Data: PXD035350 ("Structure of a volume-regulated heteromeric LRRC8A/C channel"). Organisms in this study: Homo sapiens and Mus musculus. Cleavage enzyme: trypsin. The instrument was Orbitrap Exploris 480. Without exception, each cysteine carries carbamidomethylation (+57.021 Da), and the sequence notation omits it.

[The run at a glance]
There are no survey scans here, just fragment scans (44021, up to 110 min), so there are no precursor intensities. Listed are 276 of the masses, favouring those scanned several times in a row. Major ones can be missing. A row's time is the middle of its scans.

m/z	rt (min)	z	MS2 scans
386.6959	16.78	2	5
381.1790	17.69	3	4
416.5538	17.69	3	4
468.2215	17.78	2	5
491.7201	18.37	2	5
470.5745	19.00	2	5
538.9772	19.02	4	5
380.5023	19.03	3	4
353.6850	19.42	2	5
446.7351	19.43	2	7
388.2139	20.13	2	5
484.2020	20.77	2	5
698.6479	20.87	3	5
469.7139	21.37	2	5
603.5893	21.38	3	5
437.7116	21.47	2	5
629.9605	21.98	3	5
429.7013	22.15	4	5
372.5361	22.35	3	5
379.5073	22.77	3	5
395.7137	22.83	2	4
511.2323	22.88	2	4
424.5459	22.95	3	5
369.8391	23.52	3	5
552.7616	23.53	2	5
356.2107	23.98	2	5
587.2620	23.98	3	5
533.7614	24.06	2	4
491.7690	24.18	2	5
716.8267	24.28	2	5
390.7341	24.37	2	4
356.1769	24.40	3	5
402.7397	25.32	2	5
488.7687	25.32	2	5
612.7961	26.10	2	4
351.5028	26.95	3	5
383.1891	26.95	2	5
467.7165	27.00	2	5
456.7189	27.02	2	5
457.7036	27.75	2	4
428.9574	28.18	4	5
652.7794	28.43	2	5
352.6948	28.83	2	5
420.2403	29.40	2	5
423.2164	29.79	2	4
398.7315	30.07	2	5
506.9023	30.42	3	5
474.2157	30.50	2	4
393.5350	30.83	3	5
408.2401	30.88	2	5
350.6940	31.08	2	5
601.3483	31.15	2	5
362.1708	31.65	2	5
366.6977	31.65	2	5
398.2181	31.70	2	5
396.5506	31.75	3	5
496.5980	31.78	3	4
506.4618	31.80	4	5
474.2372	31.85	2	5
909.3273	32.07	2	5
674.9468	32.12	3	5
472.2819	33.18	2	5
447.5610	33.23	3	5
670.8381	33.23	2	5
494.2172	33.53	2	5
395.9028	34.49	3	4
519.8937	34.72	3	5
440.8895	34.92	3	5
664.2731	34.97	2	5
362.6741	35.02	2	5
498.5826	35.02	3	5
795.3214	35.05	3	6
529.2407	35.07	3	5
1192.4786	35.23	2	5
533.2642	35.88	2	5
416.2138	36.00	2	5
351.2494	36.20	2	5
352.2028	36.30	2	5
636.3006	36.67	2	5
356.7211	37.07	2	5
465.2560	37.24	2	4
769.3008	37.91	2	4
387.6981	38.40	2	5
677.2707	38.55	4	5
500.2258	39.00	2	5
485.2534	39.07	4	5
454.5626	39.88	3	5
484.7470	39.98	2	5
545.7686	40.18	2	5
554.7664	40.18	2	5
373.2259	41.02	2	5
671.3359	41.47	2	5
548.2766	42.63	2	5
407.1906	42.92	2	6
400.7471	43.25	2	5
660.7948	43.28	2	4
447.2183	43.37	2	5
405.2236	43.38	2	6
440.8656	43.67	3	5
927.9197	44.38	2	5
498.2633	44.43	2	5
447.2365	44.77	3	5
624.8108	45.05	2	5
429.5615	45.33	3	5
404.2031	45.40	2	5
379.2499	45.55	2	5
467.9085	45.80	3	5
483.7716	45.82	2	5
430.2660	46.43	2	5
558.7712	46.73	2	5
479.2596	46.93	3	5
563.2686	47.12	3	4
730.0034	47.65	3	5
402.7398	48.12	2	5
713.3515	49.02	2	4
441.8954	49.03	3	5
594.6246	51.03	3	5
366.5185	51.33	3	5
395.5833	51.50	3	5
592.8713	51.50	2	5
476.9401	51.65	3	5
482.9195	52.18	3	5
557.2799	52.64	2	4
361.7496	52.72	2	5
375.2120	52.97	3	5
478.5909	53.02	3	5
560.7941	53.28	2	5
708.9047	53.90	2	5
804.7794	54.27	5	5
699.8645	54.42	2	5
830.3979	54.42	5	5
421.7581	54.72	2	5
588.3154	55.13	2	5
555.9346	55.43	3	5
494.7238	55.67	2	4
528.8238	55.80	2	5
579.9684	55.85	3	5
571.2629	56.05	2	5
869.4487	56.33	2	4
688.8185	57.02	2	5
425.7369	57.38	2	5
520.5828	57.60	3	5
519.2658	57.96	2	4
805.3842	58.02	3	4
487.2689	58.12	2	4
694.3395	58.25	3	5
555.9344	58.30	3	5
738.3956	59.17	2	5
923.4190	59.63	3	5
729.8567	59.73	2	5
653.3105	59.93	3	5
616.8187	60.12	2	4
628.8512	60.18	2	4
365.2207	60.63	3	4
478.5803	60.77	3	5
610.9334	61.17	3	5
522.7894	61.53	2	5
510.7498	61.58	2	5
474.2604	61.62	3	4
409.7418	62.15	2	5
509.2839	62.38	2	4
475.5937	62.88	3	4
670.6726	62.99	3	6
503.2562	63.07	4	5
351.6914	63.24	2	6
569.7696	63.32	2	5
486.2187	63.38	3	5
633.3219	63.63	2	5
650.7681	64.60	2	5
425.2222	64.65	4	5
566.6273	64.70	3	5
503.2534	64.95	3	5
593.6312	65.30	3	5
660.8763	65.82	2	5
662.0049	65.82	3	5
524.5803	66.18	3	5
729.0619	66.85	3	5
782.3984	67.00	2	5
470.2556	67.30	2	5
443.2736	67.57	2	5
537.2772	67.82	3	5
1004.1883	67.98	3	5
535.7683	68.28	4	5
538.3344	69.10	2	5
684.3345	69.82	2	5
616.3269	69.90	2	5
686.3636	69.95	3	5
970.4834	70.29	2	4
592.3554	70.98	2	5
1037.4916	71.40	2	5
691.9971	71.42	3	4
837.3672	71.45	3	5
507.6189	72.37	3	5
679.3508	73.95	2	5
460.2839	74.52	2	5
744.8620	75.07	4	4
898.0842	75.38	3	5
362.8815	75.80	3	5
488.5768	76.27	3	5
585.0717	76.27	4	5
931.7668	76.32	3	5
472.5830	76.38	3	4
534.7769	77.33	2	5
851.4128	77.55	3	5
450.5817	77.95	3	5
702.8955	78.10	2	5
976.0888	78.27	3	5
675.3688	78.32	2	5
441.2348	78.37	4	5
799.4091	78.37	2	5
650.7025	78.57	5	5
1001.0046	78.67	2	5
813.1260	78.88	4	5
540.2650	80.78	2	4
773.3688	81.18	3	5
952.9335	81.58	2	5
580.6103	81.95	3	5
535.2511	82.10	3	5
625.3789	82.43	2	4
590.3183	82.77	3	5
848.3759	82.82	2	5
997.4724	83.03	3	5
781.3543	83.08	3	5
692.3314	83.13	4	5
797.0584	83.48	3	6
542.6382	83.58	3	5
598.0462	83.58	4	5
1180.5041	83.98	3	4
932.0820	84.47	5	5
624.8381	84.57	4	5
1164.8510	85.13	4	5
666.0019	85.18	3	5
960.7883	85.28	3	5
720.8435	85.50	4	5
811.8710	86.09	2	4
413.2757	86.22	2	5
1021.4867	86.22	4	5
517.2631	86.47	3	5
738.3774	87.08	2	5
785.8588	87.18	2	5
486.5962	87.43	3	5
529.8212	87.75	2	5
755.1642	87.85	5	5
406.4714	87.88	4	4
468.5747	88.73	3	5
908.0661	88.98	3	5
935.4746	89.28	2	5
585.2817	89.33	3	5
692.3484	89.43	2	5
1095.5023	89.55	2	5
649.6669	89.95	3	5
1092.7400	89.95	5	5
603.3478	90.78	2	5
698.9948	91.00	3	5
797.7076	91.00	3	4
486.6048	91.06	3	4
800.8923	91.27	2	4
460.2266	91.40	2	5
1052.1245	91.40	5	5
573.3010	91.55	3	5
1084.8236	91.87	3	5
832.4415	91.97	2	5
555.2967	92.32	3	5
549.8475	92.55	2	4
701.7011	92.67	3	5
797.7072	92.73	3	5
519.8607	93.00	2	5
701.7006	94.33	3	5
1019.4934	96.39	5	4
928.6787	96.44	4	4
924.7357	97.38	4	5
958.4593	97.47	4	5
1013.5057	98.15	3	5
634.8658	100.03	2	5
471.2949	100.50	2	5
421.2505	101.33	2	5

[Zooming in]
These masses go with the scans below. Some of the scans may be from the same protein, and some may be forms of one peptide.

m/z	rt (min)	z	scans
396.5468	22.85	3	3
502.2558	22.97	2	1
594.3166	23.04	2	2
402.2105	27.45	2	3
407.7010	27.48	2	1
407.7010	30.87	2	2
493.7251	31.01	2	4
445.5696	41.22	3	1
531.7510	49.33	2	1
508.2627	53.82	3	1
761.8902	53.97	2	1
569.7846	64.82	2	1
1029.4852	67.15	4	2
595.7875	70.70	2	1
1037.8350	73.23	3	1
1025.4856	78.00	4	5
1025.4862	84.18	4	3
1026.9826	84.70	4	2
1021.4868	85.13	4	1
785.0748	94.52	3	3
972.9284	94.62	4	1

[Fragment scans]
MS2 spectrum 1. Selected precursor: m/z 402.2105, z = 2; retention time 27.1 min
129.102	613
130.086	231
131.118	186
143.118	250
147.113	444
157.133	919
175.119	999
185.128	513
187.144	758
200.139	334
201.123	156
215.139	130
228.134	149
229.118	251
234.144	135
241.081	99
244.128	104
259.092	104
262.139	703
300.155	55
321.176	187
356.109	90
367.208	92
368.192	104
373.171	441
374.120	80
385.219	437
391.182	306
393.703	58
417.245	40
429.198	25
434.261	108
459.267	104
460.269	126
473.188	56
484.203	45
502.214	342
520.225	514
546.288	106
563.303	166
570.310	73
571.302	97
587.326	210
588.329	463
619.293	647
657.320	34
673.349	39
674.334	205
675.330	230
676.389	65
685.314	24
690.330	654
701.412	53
Top hit: LAVEEDK 99%
Protein: Calcium homeostasis endoplasmic reticulum protein (CHERP, Q8IWX8)
Ions assigned:
- 129.10: y1-H2O
- 130.09: y1-NH3
- 147.11: y1
- 157.13: a2
- 185.13: b2
- 201.12: internal VE-CO
- 229.12: internal VE
- 241.08: internal EE-H2O
- 244.13: y2-H2O
- 259.09: internal EE
- 262.14: y2
- 300.16: internal AVE
- 356.11: internal EED-H2O
- 373.17: y3-H2O
- 374.12: internal EED
- 391.18: y3
- 429.20: internal AVEE
- 473.19: internal VEED
- 502.21: y4-H2O
- 520.23: y4
- 619.29: y5
- 690.33: y6

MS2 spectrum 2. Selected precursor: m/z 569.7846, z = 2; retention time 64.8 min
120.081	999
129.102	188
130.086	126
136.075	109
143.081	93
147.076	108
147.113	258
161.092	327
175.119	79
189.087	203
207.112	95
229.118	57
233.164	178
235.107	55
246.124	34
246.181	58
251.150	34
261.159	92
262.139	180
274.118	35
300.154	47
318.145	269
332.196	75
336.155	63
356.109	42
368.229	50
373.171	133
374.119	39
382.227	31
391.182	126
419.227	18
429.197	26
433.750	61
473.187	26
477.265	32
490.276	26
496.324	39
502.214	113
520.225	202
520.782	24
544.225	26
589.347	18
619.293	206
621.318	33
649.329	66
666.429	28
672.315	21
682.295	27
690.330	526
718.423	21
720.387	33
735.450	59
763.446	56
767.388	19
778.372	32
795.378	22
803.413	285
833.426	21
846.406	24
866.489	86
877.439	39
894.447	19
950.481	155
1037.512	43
Relative to scan 1, this peptide measures about 335.15 Da heavier. Recurring here: that scan's y1, y2, y3, y4, y5 and y6.
Top hit: TSFLAVEEDK 99%
Protein: Calcium homeostasis endoplasmic reticulum protein (CHERP, Q8IWX8)
Ions assigned:
- 120.08: imm(F)
- 129.10: y1-H2O
- 130.09: y1-NH3
- 147.11: y1
- 161.09: a2
- 189.09: b2
- 207.11: internal SF-CO
- 229.12: internal VE
- 233.16: internal FL-CO
- 235.11: internal SF
- 261.16: internal FL
- 262.14: y2
- 300.15: internal AVE
- 318.15: b3-H2O
- 332.20: internal FLA
- 336.16: b3
- 356.11: internal EED-H2O
- 373.17: y3-H2O
- 374.12: internal EED
- 391.18: y3
- 419.23: internal SFLA
- 429.20: internal AVEE
- 473.19: internal VEED
- 502.21: y4-H2O
- 520.23: y4
- 619.29: y5
- 672.32: y6-H2O
- 690.33: y6
- 803.41: y7
- 950.48: y8
- 1037.51: y9

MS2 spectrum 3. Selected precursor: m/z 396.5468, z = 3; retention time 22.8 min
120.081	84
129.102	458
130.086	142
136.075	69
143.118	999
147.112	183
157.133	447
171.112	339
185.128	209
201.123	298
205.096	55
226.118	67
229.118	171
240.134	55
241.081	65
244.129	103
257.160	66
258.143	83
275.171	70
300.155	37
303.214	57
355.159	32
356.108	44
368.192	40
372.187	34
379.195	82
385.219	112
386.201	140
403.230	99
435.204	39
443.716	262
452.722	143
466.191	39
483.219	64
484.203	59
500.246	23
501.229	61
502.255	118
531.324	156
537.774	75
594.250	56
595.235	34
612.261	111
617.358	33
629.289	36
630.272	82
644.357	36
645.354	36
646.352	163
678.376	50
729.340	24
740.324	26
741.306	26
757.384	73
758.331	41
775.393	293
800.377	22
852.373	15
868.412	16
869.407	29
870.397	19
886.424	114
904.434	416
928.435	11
Compared with scan 1, the neutral mass is about 384.21 Da heavier. Recurring here: that scan's b2 and y1. Shifted by that mass: that scan's y2 to 646.35 (y5 here), y3 to 775.39 (y6 here), y4 to 904.43 (y7 here).
Top hit: LAVEEDKQQK 99%
Protein: Calcium homeostasis endoplasmic reticulum protein (CHERP, Q8IWX8)
Ions assigned:
- 129.10: y1-H2O
- 130.09: y1-NH3
- 143.12: internal AV-CO
- 147.11: y1
- 157.13: a2
- 171.11: internal AV
- 185.13: b2
- 201.12: internal VE-CO
- 229.12: internal VE
- 244.13: internal DK
- 257.16: y2-H2O
- 258.14: y2-NH3
- 275.17: y2
- 300.16: internal AVE
- 372.19: internal DKQ
- 379.20: y6-H2O^2
- 385.22: y3-H2O
- 386.20: y3-NH3
- 403.23: y3
- 443.72: y7-H2O^2
- 452.72: y7^2
- 500.25: internal DKQQ
- 501.23: internal EDKQ
- 502.26: y8^2
- 531.32: y4
- 537.77: y9^2
- 646.35: y5
- 757.38: y6-H2O
- 775.39: y6
- 886.42: y7-H2O
- 904.43: y7

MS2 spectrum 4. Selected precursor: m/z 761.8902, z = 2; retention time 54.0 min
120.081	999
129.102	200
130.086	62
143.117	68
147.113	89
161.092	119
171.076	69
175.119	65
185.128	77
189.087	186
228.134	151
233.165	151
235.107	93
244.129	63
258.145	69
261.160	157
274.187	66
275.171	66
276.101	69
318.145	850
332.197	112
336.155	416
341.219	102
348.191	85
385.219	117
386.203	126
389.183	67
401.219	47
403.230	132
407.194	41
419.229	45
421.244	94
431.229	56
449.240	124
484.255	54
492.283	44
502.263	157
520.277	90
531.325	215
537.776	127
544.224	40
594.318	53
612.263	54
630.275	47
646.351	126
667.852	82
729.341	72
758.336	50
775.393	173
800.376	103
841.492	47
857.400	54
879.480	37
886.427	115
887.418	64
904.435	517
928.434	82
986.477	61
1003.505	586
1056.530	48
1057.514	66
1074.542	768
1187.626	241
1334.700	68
Relative to scan 3, the neutral mass is about 335.15 Da heavier. Shared peaks include scan 3's y1, y2, y3, y4, y5, y6, y7 and y9^2. Moved by the same mass: scan 3's b2 to 520.28 (b5 here).
Top hit: TSFLAVEEDKQQK 99%
Protein: Calcium homeostasis endoplasmic reticulum protein (CHERP, Q8IWX8)
Ions assigned:
- 120.08: imm(F)
- 129.10: y1-H2O
- 130.09: y1-NH3
- 147.11: y1
- 161.09: a2
- 171.08: b2-H2O
- 185.13: internal LA
- 189.09: b2
- 233.17: internal FL-CO
- 235.11: internal SF
- 244.13: internal DK
- 258.15: y2-NH3
- 261.16: internal FL
- 275.17: y2
- 318.15: b3-H2O
- 332.20: internal FLA
- 336.16: b3
- 348.19: internal SFL
- 385.22: y3-H2O
- 386.20: y3-NH3
- 403.23: y3
- 419.23: internal SFLA
- 421.24: a4
- 431.23: b4-H2O
- 449.24: b4
- 492.28: a5
- 520.28: b5
- 531.33: y4
- 537.78: y9^2
- 594.32: y10^2
- 646.35: y5
- 667.85: y11^2
- 775.39: y6
- 886.43: y7-H2O
- 887.42: y7-NH3
- 904.44: y7
- 986.48: y8-NH3
- 1003.51: y8
- 1056.53: y9-H2O
- 1057.51: y9-NH3
- 1074.54: y9
- 1187.63: y10
- 1334.70: y11

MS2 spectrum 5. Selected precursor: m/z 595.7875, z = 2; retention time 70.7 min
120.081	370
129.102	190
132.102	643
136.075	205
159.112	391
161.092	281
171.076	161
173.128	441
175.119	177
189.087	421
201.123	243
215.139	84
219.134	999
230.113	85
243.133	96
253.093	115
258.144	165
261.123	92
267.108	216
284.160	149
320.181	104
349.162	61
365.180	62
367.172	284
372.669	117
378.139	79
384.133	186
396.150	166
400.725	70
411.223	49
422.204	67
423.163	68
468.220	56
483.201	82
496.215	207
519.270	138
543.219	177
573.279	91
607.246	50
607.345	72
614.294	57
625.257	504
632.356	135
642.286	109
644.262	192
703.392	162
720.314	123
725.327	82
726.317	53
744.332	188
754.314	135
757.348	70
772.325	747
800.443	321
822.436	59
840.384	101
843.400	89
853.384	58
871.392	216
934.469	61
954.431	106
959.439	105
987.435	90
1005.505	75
Top hit: TQHEEFVTSL 99%
Protein: Calcium homeostasis endoplasmic reticulum protein (CHERP, Q8IWX8)
Ions assigned:
- 120.08: imm(F)
- 132.10: y1
- 161.09: internal TS-CO
- 171.08: internal TS-H2O
- 189.09: internal TS
- 201.12: y2-H2O
- 219.13: y2
- 230.11: b2
- 267.11: internal HE
- 320.18: y3
- 349.16: b3-H2O
- 367.17: b3
- 378.14: internal HEE-H2O
- 396.15: internal HEE
- 468.22: a4
- 496.22: b4
- 543.22: internal HEEF
- 607.25: b5-H2O
- 625.26: b5
- 744.33: a6
- 754.31: b6-H2O
- 772.33: b6
- 843.40: a7
- 853.38: b7-H2O
- 871.39: b7
- 954.43: b8-H2O

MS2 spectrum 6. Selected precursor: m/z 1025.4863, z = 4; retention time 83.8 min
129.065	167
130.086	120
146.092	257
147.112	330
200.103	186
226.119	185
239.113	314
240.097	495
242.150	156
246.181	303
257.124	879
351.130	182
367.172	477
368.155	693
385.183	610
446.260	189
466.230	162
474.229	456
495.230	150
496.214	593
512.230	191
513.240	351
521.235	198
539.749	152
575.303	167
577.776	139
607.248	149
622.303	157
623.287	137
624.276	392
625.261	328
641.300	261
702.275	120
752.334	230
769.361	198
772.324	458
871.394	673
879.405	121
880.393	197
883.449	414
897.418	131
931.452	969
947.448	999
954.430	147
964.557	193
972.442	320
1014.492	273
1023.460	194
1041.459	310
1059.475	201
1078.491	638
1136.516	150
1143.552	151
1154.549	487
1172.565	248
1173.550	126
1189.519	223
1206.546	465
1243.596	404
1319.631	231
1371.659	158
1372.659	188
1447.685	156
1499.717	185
Compared with scan 5, this peptide measures about 2908.36 Da heavier. Shared peaks include that scan's b3, b4, b5, b6 and b7.
Top hit: TQHEEFVTSLAQQQQQQQQQQQQLQMPQM[Oxidation]EAEVK 85%; TQHEEFVTSLAQQQQQQQQQQQQLQM[Oxidation]PQMEAEVK 15%
Protein: Calcium homeostasis endoplasmic reticulum protein (CHERP, Q8IWX8)
Ions assigned under the best match:
- 130.09: y1-NH3
- 147.11: y1
- 200.10: internal AQ
- 226.12: internal PQ
- 240.10: b4-NH3^2
- 242.15: internal QL
- 246.18: y2
- 257.12: internal QQ
- 367.17: b3
- 385.18: internal QQQ
- 446.26: y4
- 474.23: y8^2
- 496.21: b4
- 513.24: internal QQQQ
- 521.24: b9-H2O^2
- 539.75: y9^2
- 575.30: y5
- 577.78: b10-H2O^2
- 607.25: b5-H2O
- 622.30: b11^2
- 625.26: b5
- 702.28: internal PQM[Oxidation]EAE
- 772.32: b6
- 871.39: b7
- 883.45: y8-CH4SO
- 947.45: y8
- 954.43: b8-H2O
- 972.44: b8
- 1014.49: y9-CH4SO
- 1041.46: b9-H2O
- 1059.48: b9
- 1078.49: y9
- 1154.55: b10-H2O
- 1172.57: b10
- 1189.52: y10-NH3
- 1206.55: y10
- 1243.60: b11
- 1319.63: y11
- 1371.66: b12
- 1372.66: b12+i
- 1447.69: y12
- 1499.72: b13

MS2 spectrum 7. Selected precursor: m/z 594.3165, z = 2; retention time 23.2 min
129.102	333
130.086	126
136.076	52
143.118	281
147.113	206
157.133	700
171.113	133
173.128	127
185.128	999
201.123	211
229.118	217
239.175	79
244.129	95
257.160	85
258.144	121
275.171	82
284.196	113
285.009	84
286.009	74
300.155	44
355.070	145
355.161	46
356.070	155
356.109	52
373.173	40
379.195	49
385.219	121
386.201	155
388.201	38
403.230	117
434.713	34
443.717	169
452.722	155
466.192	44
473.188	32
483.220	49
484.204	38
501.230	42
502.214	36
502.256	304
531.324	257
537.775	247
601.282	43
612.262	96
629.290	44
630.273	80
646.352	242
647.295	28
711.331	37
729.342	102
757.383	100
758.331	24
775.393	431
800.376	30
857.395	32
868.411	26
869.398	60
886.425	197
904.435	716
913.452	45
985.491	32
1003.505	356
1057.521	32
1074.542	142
Same neutral mass as scan 3, at another charge and at about the same time. The peaks in common include that scan's y3, y4, y5, y6, y7, y7^2, y8^2 and y9^2.
Top hit: LAVEEDKQQK 99%
Protein: Calcium homeostasis endoplasmic reticulum protein (CHERP, Q8IWX8)
Ions assigned:
- 129.10: y1-H2O
- 130.09: y1-NH3
- 143.12: internal AV-CO
- 147.11: y1
- 157.13: a2
- 171.11: internal AV
- 185.13: b2
- 201.12: internal VE-CO
- 229.12: internal VE
- 244.13: internal DK
- 257.16: y2-H2O
- 258.14: y2-NH3
- 275.17: y2
- 284.20: b3
- 300.16: internal AVE
- 355.16: internal EDK-H2O
- 373.17: internal EDK
- 379.20: y6-H2O^2
- 385.22: y3-H2O
- 386.20: y3-NH3
- 388.20: y6^2
- 403.23: y3
- 443.72: y7-H2O^2
- 452.72: y7^2
- 473.19: internal VEED
- 501.23: internal EDKQ
- 502.21: internal EEDK
- 502.26: y8^2
- 531.32: y4
- 537.78: y9^2
- 646.35: y5
- 757.38: y6-H2O
- 775.39: y6
- 886.43: y7-H2O
- 904.44: y7
- 985.49: y8-H2O
- 1003.51: y8
- 1057.52: y9-NH3
- 1074.54: y9

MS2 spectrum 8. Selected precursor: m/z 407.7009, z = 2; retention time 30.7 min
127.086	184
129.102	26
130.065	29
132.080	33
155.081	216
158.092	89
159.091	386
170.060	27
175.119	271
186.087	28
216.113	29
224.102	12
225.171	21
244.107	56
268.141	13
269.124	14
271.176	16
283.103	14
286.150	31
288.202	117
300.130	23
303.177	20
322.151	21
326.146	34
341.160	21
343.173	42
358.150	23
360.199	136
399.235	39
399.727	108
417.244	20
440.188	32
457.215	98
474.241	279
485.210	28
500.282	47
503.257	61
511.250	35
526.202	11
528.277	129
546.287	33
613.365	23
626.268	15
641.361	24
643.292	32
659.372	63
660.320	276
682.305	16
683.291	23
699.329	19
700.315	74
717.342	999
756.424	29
Top hit: PGWNGQR 99%
Protein: Calcium homeostasis endoplasmic reticulum protein (CHERP, Q8IWX8)
Ions assigned:
- 127.09: a2
- 155.08: b2
- 158.09: y1-NH3
- 159.09: imm(W)
- 175.12: y1
- 186.09: internal GQ
- 216.11: internal GW-CO
- 244.11: internal GW
- 286.15: y2-NH3
- 300.13: internal NGQ
- 303.18: y2
- 322.15: y5-NH3^2
- 341.16: b3
- 343.17: y3-NH3
- 358.15: internal GWN
- 360.20: y3
- 457.22: y4-NH3
- 474.24: y4
- 643.29: y5-NH3
- 660.32: y5
- 700.32: y6-NH3
- 717.34: y6

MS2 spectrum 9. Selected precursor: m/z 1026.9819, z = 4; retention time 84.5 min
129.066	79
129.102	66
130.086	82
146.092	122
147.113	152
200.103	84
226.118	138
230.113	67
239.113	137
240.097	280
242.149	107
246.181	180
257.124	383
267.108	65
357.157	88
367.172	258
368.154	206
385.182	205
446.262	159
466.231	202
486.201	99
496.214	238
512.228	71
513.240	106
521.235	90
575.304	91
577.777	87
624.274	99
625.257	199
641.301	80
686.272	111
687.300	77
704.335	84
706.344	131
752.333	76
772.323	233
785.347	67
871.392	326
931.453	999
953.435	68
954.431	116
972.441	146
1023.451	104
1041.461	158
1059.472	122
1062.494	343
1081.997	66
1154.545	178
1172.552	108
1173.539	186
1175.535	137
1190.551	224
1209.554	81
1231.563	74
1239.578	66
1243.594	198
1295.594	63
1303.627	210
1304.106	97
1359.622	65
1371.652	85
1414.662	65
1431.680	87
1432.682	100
Top hit: not identified

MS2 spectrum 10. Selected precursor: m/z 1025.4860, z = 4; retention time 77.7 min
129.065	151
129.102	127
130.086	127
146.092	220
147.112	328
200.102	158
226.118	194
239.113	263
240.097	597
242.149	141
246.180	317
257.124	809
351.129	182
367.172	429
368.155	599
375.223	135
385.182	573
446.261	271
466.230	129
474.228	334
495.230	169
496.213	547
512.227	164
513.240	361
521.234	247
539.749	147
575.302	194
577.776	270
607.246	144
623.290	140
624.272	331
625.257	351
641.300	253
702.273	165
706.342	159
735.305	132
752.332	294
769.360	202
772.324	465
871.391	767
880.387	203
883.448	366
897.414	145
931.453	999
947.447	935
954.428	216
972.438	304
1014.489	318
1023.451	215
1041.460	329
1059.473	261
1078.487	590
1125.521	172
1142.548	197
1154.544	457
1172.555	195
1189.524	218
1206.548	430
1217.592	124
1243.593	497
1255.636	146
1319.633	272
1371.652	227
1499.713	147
Same precursor as scan 6, but 6 min earlier. A modification may sit on another residue here, which would move the fragments between the two sites. Shared peaks include that scan's y1, y2, y4, y5, y9, y9^2, y10 and y11.
Top hit: TQHEEFVTSLAQQQQQQQQQQQQLQM[Oxidation]PQMEAEVK 75%; TQHEEFVTSLAQQQQQQQQQQQQLQMPQM[Oxidation]EAEVK 20%
Protein: Calcium homeostasis endoplasmic reticulum protein (CHERP, Q8IWX8)
Ions assigned under the best match:
- 129.10: y1-H2O
- 130.09: y1-NH3
- 147.11: y1
- 200.10: internal AQ
- 226.12: internal PQ
- 240.10: b4-NH3^2
- 242.15: internal QL
- 246.18: y2
- 257.12: internal QQ
- 367.17: b3
- 375.22: y3
- 385.18: internal QQQ
- 446.26: y4
- 466.23: y8^2
- 496.21: b4
- 513.24: internal QQQQ
- 521.23: b9-H2O^2
- 539.75: y9^2
- 575.30: y5
- 577.78: b10-H2O^2
- 607.25: b5-H2O
- 625.26: b5
- 706.34: y6
- 772.32: b6
- 871.39: b7
- 931.45: y8
- 954.43: b8-H2O
- 972.44: b8
- 1014.49: y9-CH4SO
- 1041.46: b9-H2O
- 1059.47: b9
- 1078.49: y9
- 1125.52: b19-H2O^2
- 1142.55: y10-CH4SO
- 1154.54: b10-H2O
- 1172.56: b10
- 1189.52: y10-NH3
- 1206.55: y10
- 1243.59: b11
- 1255.64: y11-CH4SO
- 1319.63: y11
- 1371.65: b12
- 1499.71: b13

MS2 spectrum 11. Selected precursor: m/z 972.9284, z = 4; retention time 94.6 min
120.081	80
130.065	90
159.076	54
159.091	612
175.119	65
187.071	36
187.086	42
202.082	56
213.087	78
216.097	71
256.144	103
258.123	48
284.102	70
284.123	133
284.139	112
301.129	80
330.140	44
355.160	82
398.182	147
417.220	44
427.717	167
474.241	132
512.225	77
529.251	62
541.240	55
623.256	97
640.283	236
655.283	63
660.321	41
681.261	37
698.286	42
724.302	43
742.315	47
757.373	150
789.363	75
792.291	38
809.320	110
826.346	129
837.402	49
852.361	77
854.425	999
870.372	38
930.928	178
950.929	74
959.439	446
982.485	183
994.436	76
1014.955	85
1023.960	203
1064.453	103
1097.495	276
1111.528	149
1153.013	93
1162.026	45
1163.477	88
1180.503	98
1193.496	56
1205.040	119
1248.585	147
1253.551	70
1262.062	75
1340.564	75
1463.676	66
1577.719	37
Top hit: DAPWNNQPDAAWNSQFEGPWNSQHEQPPWGGGQR 99%
Protein: Calcium homeostasis endoplasmic reticulum protein (CHERP, Q8IWX8)
Ions assigned:
- 120.08: imm(F)
- 159.08: a2
- 159.09: imm(W)
- 175.12: y1
- 187.07: b2
- 202.08: internal NS
- 213.09: internal PD
- 216.10: internal SQ
- 256.14: internal PW-CO
- 258.12: internal AW
- 284.12: b3
- 284.14: internal PW
- 301.13: internal WN
- 330.14: internal NSQ
- 355.16: internal EQP
- 398.18: internal PWN
- 417.22: y4
- 427.72: y8^2
- 474.24: y5
- 512.23: internal PWNN
- 541.24: internal PDAAW
- 640.28: internal PWNNQ
- 655.28: internal PDAAWN
- 660.32: y6
- 681.26: b6-NH3
- 698.29: b6
- 757.37: y7
- 789.36: y14^2
- 809.32: b7-NH3
- 826.35: b7
- 837.40: y8-NH3
- 854.43: y8
- 930.93: y16^2
- 950.93: y17-NH3^2
- 959.44: y17^2
- 982.49: y9
- 1014.96: y18-H2O^2
- 1023.96: y18^2
- 1097.50: y19^2
- 1111.53: y10
- 1153.01: y20-NH3^2
- 1163.48: b11-NH3
- 1180.50: b11
- 1205.04: y21^2
- 1248.59: y11
- 1253.55: y22-NH3^2
- 1262.06: y22^2
- 1463.68: y13
- 1577.72: y14

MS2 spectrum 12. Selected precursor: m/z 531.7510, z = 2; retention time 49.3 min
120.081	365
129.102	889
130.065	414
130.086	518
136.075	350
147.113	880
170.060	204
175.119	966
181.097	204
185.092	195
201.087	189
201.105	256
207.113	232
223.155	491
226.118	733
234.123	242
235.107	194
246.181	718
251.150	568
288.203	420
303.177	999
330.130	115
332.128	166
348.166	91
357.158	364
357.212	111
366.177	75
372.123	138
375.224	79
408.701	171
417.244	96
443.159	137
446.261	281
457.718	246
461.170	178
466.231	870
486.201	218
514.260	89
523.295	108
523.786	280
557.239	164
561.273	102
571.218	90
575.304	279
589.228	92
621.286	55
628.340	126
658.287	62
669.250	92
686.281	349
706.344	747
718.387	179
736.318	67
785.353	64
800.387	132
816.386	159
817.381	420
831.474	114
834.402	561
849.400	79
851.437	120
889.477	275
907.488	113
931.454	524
Against scan 6, this peptide measures about 3036.43 Da lighter. Shared peaks include that scan's y1, y2, y4 and y5.
Top hit: MPQMEAEVK 99%
Protein: Calcium homeostasis endoplasmic reticulum protein (CHERP, Q8IWX8)
Ions assigned:
- 129.10: y1-H2O
- 130.09: y1-NH3
- 147.11: y1
- 201.11: a2
- 246.18: y2
- 330.13: internal EAE
- 332.13: internal MEA
- 357.16: b3
- 357.21: y3-H2O
- 375.22: y3
- 408.70: y7-H2O^2
- 446.26: y4
- 457.72: y8-NH3^2
- 461.17: internal MEAE
- 466.23: y8^2
- 486.20: internal PQME
- 557.24: internal PQMEA
- 575.30: y5
- 686.28: internal PQMEAE
- 706.34: y6
- 816.39: y7-H2O
- 817.38: y7-NH3
- 834.40: y7
- 931.45: y8

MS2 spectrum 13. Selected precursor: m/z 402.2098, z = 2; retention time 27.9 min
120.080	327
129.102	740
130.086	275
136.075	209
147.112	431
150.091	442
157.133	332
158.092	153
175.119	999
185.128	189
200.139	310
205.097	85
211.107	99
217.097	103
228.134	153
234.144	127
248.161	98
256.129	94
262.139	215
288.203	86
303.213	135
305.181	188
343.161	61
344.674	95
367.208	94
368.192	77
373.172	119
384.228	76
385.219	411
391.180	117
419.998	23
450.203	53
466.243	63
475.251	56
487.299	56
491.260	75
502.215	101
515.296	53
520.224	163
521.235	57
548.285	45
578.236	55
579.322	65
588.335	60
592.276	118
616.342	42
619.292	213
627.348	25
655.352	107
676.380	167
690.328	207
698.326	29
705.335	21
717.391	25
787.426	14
Same precursor as scan 1. The peaks in common include that scan's b2, y1, y2, y3, y4, y5 and y6.
Top hit: LAVEEDK 99%
Protein: Calcium homeostasis endoplasmic reticulum protein (CHERP, Q8IWX8)
Ions assigned:
- 129.10: y1-H2O
- 130.09: y1-NH3
- 147.11: y1
- 157.13: a2
- 185.13: b2
- 262.14: y2
- 373.17: y3-H2O
- 391.18: y3
- 502.22: y4-H2O
- 520.22: y4
- 619.29: y5
- 690.33: y6

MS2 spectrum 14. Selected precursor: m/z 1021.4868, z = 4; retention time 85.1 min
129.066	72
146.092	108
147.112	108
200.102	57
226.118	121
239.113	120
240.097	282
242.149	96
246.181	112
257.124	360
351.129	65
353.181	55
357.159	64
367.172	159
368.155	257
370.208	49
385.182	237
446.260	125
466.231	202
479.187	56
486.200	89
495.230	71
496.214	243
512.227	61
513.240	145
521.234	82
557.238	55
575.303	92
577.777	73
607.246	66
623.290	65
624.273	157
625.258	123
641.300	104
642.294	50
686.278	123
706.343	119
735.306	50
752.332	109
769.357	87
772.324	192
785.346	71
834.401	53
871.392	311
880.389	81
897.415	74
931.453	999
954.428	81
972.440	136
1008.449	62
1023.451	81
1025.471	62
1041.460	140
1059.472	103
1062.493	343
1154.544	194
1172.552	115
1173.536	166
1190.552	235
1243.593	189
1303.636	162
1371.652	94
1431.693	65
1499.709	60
Against scan 6, this peptide measures about 16.00 Da lighter. Recurring here: that scan's b10, b11, b12, b13, y1, y2, y4 and y5. Shifted by that mass, divided by the ion's charge: scan 6's y8 to 931.45, y8^2 to 466.23, y9 to 1062.49, y10 to 1190.55, y11 to 1303.64.
Top hit: TQHEEFVTSLAQQQQQQQQQQQQLQMPQMEAEVK 99%
Protein: Calcium homeostasis endoplasmic reticulum protein (CHERP, Q8IWX8)
Ions assigned:
- 147.11: y1
- 200.10: internal AQ
- 226.12: internal PQ
- 240.10: b4-NH3^2
- 242.15: internal QL
- 246.18: y2
- 257.12: internal QQ
- 357.16: internal QMP
- 367.17: b3
- 370.21: internal QQL
- 385.18: internal QQQ
- 446.26: y4
- 466.23: y8^2
- 479.19: b4-NH3
- 486.20: internal PQME
- 496.21: b4
- 513.24: internal QQQQ
- 521.23: b9-H2O^2
- 557.24: internal PQMEA
- 575.30: y5
- 577.78: b10-H2O^2
- 607.25: b5-H2O
- 625.26: b5
- 686.28: internal PQMEAE
- 706.34: y6
- 772.32: b6
- 834.40: y7
- 871.39: b7
- 931.45: y8
- 954.43: b8-H2O
- 972.44: b8
- 1041.46: b9-H2O
- 1059.47: b9
- 1062.49: y9
- 1154.54: b10-H2O
- 1172.55: b10
- 1173.54: y10-NH3
- 1190.55: y10
- 1243.59: b11
- 1303.64: y11
- 1371.65: b12
- 1431.69: y12
- 1499.71: b13

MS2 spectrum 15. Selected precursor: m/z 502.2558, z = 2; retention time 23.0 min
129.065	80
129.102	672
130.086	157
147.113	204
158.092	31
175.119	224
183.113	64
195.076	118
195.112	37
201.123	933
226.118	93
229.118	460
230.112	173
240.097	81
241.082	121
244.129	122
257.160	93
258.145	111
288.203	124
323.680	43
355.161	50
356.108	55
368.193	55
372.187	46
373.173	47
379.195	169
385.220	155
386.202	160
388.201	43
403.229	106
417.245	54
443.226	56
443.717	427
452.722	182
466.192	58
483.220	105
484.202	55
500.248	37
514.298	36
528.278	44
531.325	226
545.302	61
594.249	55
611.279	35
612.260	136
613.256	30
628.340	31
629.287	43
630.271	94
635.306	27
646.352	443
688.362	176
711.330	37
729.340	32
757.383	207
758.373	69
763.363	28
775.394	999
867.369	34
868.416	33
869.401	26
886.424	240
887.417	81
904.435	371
Relative to scan 7, this peptide measures about 184.12 Da lighter. The peaks in common include scan 7's y1, y3, y4, y5, y6, y6^2, y7 and y7^2.
Top hit: VEEDKQQK 99%
Protein: Calcium homeostasis endoplasmic reticulum protein (CHERP, Q8IWX8)
Ions assigned:
- 129.10: y1-H2O
- 130.09: y1-NH3
- 147.11: y1
- 201.12: a2
- 229.12: b2
- 244.13: internal DK
- 257.16: y2-H2O
- 258.15: y2-NH3
- 323.68: y5^2
- 355.16: internal EDK-H2O
- 372.19: internal DKQ
- 373.17: internal EDK
- 379.20: y6-H2O^2
- 385.22: y3-H2O
- 386.20: y3-NH3
- 388.20: y6^2
- 403.23: y3
- 443.72: y7-H2O^2
- 452.72: y7^2
- 500.25: internal DKQQ
- 514.30: y4-NH3
- 531.33: y4
- 628.34: y5-H2O
- 646.35: y5
- 711.33: b6-H2O
- 729.34: b6
- 757.38: y6-H2O
- 758.37: y6-NH3
- 775.39: y6
- 886.42: y7-H2O
- 887.42: y7-NH3
- 904.44: y7

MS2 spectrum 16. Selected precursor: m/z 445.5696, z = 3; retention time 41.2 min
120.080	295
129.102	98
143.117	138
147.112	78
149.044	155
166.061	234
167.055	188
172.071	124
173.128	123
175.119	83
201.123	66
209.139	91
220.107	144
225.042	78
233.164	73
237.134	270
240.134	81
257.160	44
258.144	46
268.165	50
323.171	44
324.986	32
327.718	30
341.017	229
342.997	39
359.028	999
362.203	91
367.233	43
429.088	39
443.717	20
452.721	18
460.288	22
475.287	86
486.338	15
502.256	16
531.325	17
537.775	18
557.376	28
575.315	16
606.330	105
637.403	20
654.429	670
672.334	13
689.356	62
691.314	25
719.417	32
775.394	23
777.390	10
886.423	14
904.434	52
Relative to scan 3, the neutral mass is about 147.07 Da heavier. Recurring here: that scan's y1, y4, y6, y7, y7^2, y8^2 and y9^2.
Top hit: FLAVEEDKQQK 90%
Protein: Calcium homeostasis endoplasmic reticulum protein (CHERP, Q8IWX8)
Ions assigned:
- 120.08: imm(F)
- 129.10: y1-H2O
- 147.11: y1
- 233.16: a2
- 257.16: y2-H2O
- 258.14: y2-NH3
- 443.72: y7-H2O^2
- 452.72: y7^2
- 502.26: y8^2
- 531.33: y4
- 537.78: y9^2
- 689.36: b6
- 775.39: y6
- 886.42: y7-H2O
- 904.43: y7

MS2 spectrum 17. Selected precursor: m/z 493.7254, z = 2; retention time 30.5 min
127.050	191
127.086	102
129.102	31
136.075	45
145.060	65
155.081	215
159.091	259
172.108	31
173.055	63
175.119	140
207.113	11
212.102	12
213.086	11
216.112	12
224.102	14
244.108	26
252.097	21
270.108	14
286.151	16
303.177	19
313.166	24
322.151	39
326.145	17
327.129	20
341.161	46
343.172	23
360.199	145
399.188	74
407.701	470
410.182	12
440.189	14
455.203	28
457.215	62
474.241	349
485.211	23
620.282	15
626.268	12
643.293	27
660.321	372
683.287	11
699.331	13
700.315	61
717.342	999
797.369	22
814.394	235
Relative to scan 8, this peptide measures about 172.05 Da heavier. The peaks in common include that scan's y1, y2, y3, y4, y5 and y6. Moved by the same mass: scan 8's b2 to 327.13 (b4 here).
Top hit: GDPGWNGQR 99%
Protein: Calcium homeostasis endoplasmic reticulum protein (CHERP, Q8IWX8)
Ions assigned:
- 127.09: internal PG-CO
- 145.06: a2
- 155.08: internal PG
- 159.09: imm(W)
- 173.06: b2
- 175.12: y1
- 213.09: internal DP
- 216.11: internal GW-CO
- 244.11: internal GW
- 252.10: b3-H2O
- 270.11: b3
- 286.15: y2-NH3
- 303.18: y2
- 322.15: y5-NH3^2
- 327.13: b4
- 341.16: internal PGW
- 343.17: y3-NH3
- 360.20: y3
- 399.19: y7-NH3^2
- 407.70: y7^2
- 455.20: internal PGWN
- 457.22: y4-NH3
- 474.24: y4
- 485.21: precursor-NH3^2
- 643.29: y5-NH3
- 660.32: y5
- 700.32: y6-NH3
- 717.34: y6
- 797.37: y7-NH3
- 814.39: y7

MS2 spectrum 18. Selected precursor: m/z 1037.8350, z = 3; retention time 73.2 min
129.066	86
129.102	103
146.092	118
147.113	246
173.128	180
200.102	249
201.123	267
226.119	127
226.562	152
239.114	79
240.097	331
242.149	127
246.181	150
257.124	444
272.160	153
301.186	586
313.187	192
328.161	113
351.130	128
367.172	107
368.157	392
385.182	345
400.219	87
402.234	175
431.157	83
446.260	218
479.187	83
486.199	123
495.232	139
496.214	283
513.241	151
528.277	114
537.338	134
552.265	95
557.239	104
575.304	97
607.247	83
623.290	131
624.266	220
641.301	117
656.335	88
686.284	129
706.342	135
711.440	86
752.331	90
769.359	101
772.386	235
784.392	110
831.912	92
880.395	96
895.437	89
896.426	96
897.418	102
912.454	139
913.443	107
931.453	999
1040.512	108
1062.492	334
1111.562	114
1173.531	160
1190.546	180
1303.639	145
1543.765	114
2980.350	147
Against scan 14, the neutral mass is about 971.43 Da lighter. Recurring here: scan 14's y2, y4, y5, y6, y8, y9, y10 and y11. Shifted by that mass: scan 14's b10 to 201.12 (b2 here), b11 to 272.16 (b3 here), b12 to 400.22 (b4 here), b13 to 528.28 (b5 here).
Top hit: SLAQQQQQQQQQQQQLQMPQMEAEVK 99%
Protein: Calcium homeostasis endoplasmic reticulum protein (CHERP, Q8IWX8)
Ions assigned:
- 129.10: y1-H2O
- 147.11: y1
- 173.13: a2
- 201.12: b2
- 246.18: y2
- 272.16: b3
- 313.19: internal LAQ
- 328.16: internal AQQ
- 385.18: internal QQQ
- 400.22: b4
- 446.26: y4
- 486.20: internal PQME
- 513.24: internal QQQQ
- 528.28: b5
- 557.24: internal PQMEA
- 575.30: y5
- 656.34: b6
- 686.28: internal PQMEAE
- 706.34: y6
- 784.39: b7
- 912.45: b8
- 913.44: y8-H2O
- 931.45: y8
- 1040.51: b9
- 1062.49: y9
- 1173.53: y10-NH3
- 1190.55: y10
- 1303.64: y11

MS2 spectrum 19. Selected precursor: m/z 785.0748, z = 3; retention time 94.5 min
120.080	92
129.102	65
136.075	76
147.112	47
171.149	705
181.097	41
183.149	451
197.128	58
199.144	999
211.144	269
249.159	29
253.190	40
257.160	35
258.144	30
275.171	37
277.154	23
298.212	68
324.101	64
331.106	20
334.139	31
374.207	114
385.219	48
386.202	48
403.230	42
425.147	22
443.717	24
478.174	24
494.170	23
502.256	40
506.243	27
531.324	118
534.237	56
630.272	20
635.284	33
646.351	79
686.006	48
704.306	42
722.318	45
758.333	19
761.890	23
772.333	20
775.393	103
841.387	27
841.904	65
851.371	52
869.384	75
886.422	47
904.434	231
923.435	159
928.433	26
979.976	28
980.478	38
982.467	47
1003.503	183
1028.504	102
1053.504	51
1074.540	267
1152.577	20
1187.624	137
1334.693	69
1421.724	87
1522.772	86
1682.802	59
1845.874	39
Against scan 4, this peptide measures about 830.44 Da heavier. Shared peaks include that scan's y4, y5, y6, y7, y8, y9, y10 and y11.
Top hit: VVVPIYCTSFLAVEEDKQQK 99%
Protein: Calcium homeostasis endoplasmic reticulum protein (CHERP, Q8IWX8)
Ions assigned:
- 120.08: imm(F)
- 129.10: y1-H2O
- 136.08: imm(Y)
- 147.11: y1
- 171.15: a2
- 183.15: internal PI-CO
- 197.13: internal VP
- 199.14: b2
- 211.14: internal PI
- 249.16: internal IY-CO
- 257.16: y2-H2O
- 258.14: y2-NH3
- 275.17: y2
- 277.15: internal IY
- 298.21: b3
- 324.10: internal YC
- 374.21: internal PIY
- 385.22: y3-H2O
- 386.20: y3-NH3
- 403.23: y3
- 425.15: internal YCT
- 443.72: y7-H2O^2
- 502.26: y8^2
- 531.32: y4
- 534.24: internal PIYC
- 635.28: internal PIYCT
- 646.35: y5
- 686.01: y17^3
- 722.32: internal PIYCTS
- 761.89: y13^2
- 775.39: y6
- 841.90: y14^2
- 886.42: y7-H2O
- 904.43: y7
- 923.44: y15^2
- 979.98: y16^2
- 980.48: y16^2+i
- 1003.50: y8
- 1028.50: y17^2
- 1074.54: y9
- 1187.62: y10
- 1334.69: y11
- 1421.72: y12
- 1522.77: y13
- 1682.80: y14
- 1845.87: y15

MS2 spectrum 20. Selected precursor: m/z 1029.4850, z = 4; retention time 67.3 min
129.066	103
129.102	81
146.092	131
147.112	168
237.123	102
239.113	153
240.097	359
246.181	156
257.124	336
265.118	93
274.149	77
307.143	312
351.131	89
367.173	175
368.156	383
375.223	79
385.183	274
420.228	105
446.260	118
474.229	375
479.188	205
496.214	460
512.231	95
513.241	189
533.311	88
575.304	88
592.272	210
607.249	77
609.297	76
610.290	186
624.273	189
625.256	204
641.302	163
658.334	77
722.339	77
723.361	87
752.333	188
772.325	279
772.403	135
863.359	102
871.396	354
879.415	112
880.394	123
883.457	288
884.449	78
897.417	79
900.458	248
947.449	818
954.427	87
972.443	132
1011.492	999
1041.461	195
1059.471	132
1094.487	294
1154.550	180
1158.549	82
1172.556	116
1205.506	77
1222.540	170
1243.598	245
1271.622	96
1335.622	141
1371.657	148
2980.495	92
Relative to scan 6, this peptide measures about 15.99 Da heavier. Shared peaks include scan 6's b11, b12, y1, y2, y4, y5, y8 and y8^2. Shifted by that mass: that scan's y9 to 1094.49, y10 to 1222.54, y11 to 1335.62.
Top hit: TQHEEFVTSLAQQQQQQQQQQQQLQM[Oxidation]PQM[Oxidation]EAEVK 99%
Protein: Calcium homeostasis endoplasmic reticulum protein (CHERP, Q8IWX8)
Ions assigned:
- 129.10: y1-H2O
- 147.11: y1
- 240.10: b4-NH3^2
- 246.18: y2
- 257.12: internal QQ
- 367.17: b3
- 375.22: y3
- 385.18: internal QQQ
- 446.26: y4
- 474.23: y8^2
- 479.19: b4-NH3
- 496.21: b4
- 513.24: internal QQQQ
- 575.30: y5
- 607.25: b5-H2O
- 625.26: b5
- 722.34: y6
- 772.33: b6
- 871.40: b7
- 883.46: y8-CH4SO
- 947.45: y8
- 954.43: b8-H2O
- 972.44: b8
- 1041.46: b9-H2O
- 1059.47: b9
- 1094.49: y9
- 1154.55: b10-H2O
- 1158.55: y10-CH4SO
- 1172.56: b10
- 1205.51: y10-NH3
- 1222.54: y10
- 1243.60: b11
- 1271.62: y11-CH4SO
- 1335.62: y11
- 1371.66: b12

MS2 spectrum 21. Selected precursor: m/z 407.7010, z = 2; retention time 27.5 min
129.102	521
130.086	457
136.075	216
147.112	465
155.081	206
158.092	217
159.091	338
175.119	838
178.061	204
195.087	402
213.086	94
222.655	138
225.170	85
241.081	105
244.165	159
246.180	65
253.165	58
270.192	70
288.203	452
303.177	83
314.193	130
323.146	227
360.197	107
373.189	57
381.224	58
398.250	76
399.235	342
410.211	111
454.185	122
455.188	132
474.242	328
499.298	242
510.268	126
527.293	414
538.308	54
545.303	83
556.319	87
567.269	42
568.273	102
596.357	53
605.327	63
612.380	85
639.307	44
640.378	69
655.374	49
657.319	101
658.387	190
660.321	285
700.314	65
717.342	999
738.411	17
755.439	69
The same precursor as scan 8, but 3 min earlier. Shared peaks include scan 8's b2, y1, y2, y3, y4, y5 and y6.
Top hit: PGWNGQR 99%
Protein: Calcium homeostasis endoplasmic reticulum protein (CHERP, Q8IWX8)
Ions assigned:
- 155.08: b2
- 158.09: y1-NH3
- 159.09: imm(W)
- 175.12: y1
- 303.18: y2
- 323.15: b3-H2O
- 360.20: y3
- 474.24: y4
- 660.32: y5
- 700.31: y6-NH3
- 717.34: y6

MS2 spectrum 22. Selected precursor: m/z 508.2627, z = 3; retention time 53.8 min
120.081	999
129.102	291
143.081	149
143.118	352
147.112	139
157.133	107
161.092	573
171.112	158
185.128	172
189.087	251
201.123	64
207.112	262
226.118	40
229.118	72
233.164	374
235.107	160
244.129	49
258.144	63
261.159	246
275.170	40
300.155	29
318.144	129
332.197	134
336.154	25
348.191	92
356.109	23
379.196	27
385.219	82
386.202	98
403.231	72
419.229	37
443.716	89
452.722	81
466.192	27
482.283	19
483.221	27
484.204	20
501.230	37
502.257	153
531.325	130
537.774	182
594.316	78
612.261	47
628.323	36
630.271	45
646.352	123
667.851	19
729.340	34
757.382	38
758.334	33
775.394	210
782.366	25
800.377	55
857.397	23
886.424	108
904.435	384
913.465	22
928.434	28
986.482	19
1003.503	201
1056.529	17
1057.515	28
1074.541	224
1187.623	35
The same neutral mass as scan 4, in a different charge state and at about the same time. Recurring here: that scan's y6, y7, y8, y9, y9^2, y10, y10^2 and y11^2.
Top hit: TSFLAVEEDKQQK 99%
Protein: Calcium homeostasis endoplasmic reticulum protein (CHERP, Q8IWX8)
Ions assigned:
- 120.08: imm(F)
- 129.10: y1-H2O
- 143.12: internal AV-CO
- 147.11: y1
- 157.13: internal LA-CO
- 161.09: a2
- 171.11: internal AV
- 185.13: internal LA
- 189.09: b2
- 201.12: internal VE-CO
- 207.11: internal SF-CO
- 229.12: internal VE
- 233.16: internal FL-CO
- 235.11: internal SF
- 244.13: internal DK
- 258.14: y2-NH3
- 261.16: internal FL
- 275.17: y2
- 300.16: internal AVE
- 318.14: b3-H2O
- 332.20: internal FLA
- 336.15: b3
- 348.19: internal SFL
- 379.20: y6-H2O^2
- 385.22: y3-H2O
- 386.20: y3-NH3
- 403.23: y3
- 419.23: internal SFLA
- 443.72: y7-H2O^2
- 452.72: y7^2
- 501.23: internal EDKQ
- 502.26: y8^2
- 531.33: y4
- 537.77: y9^2
- 594.32: y10^2
- 646.35: y5
- 667.85: y11^2
- 757.38: y6-H2O
- 775.39: y6
- 886.42: y7-H2O
- 904.44: y7
- 986.48: y8-NH3
- 1003.50: y8
- 1056.53: y9-H2O
- 1057.52: y9-NH3
- 1074.54: y9
- 1187.62: y10

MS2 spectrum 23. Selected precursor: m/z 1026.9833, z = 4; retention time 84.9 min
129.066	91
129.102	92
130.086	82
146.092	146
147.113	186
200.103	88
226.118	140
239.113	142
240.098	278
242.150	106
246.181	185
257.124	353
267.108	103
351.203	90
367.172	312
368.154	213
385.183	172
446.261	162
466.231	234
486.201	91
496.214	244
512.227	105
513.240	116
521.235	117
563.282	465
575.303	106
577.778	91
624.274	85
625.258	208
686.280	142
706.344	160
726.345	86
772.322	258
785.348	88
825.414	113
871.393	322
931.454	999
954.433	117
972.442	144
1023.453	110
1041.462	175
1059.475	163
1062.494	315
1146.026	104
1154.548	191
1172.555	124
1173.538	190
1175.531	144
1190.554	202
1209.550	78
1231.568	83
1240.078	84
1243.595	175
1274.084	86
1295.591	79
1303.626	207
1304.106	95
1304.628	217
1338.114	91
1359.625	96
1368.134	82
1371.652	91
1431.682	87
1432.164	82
Top hit: unknown

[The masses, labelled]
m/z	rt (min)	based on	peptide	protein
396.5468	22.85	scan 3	LAVEEDKQQK	CHERP
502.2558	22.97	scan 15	VEEDKQQK	CHERP
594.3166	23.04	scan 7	LAVEEDKQQK	CHERP
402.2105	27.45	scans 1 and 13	LAVEEDK	CHERP
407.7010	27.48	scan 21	PGWNGQR	CHERP
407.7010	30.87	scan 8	PGWNGQR	CHERP
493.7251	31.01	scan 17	GDPGWNGQR	CHERP
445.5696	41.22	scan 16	FLAVEEDKQQK	CHERP
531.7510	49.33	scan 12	MPQMEAEVK	CHERP
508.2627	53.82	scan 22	TSFLAVEEDKQQK	CHERP
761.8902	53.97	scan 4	TSFLAVEEDKQQK	CHERP
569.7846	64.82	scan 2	TSFLAVEEDK	CHERP
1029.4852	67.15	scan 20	TQHEEFVTSLAQQQQQQQQQQQQLQM[Oxidation]PQM[Oxidation]EAEVK	CHERP
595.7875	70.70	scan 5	TQHEEFVTSL	CHERP
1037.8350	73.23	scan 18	SLAQQQQQQQQQQQQLQMPQMEAEVK	CHERP
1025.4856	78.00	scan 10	TQHEEFVTSLAQQQQQQQQQQQQLQM[Oxidation]PQMEAEVK (site uncertain)	CHERP
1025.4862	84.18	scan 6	TQHEEFVTSLAQQQQQQQQQQQQLQMPQM[Oxidation]EAEVK (site uncertain)	CHERP
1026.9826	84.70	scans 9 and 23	unknown	-
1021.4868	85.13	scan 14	TQHEEFVTSLAQQQQQQQQQQQQLQMPQMEAEVK	CHERP
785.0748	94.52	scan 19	VVVPIYCTSFLAVEEDKQQK	CHERP
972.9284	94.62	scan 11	DAPWNNQPDAAWNSQFEGPWNSQHEQPPWGGGQR	CHERP

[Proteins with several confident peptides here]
- Scans 1, 2, 3, 4, 5, 6, 7, 8, 10, 11, 12, 13, 14, 15, 16, 17, 18, 19, 20, 21 and 22: 14 peptides of Calcium homeostasis endoplasmic reticulum protein (CHERP, Q8IWX8). These scans cover residues 240-259, 319-352 and 468-510 of its 916 residues.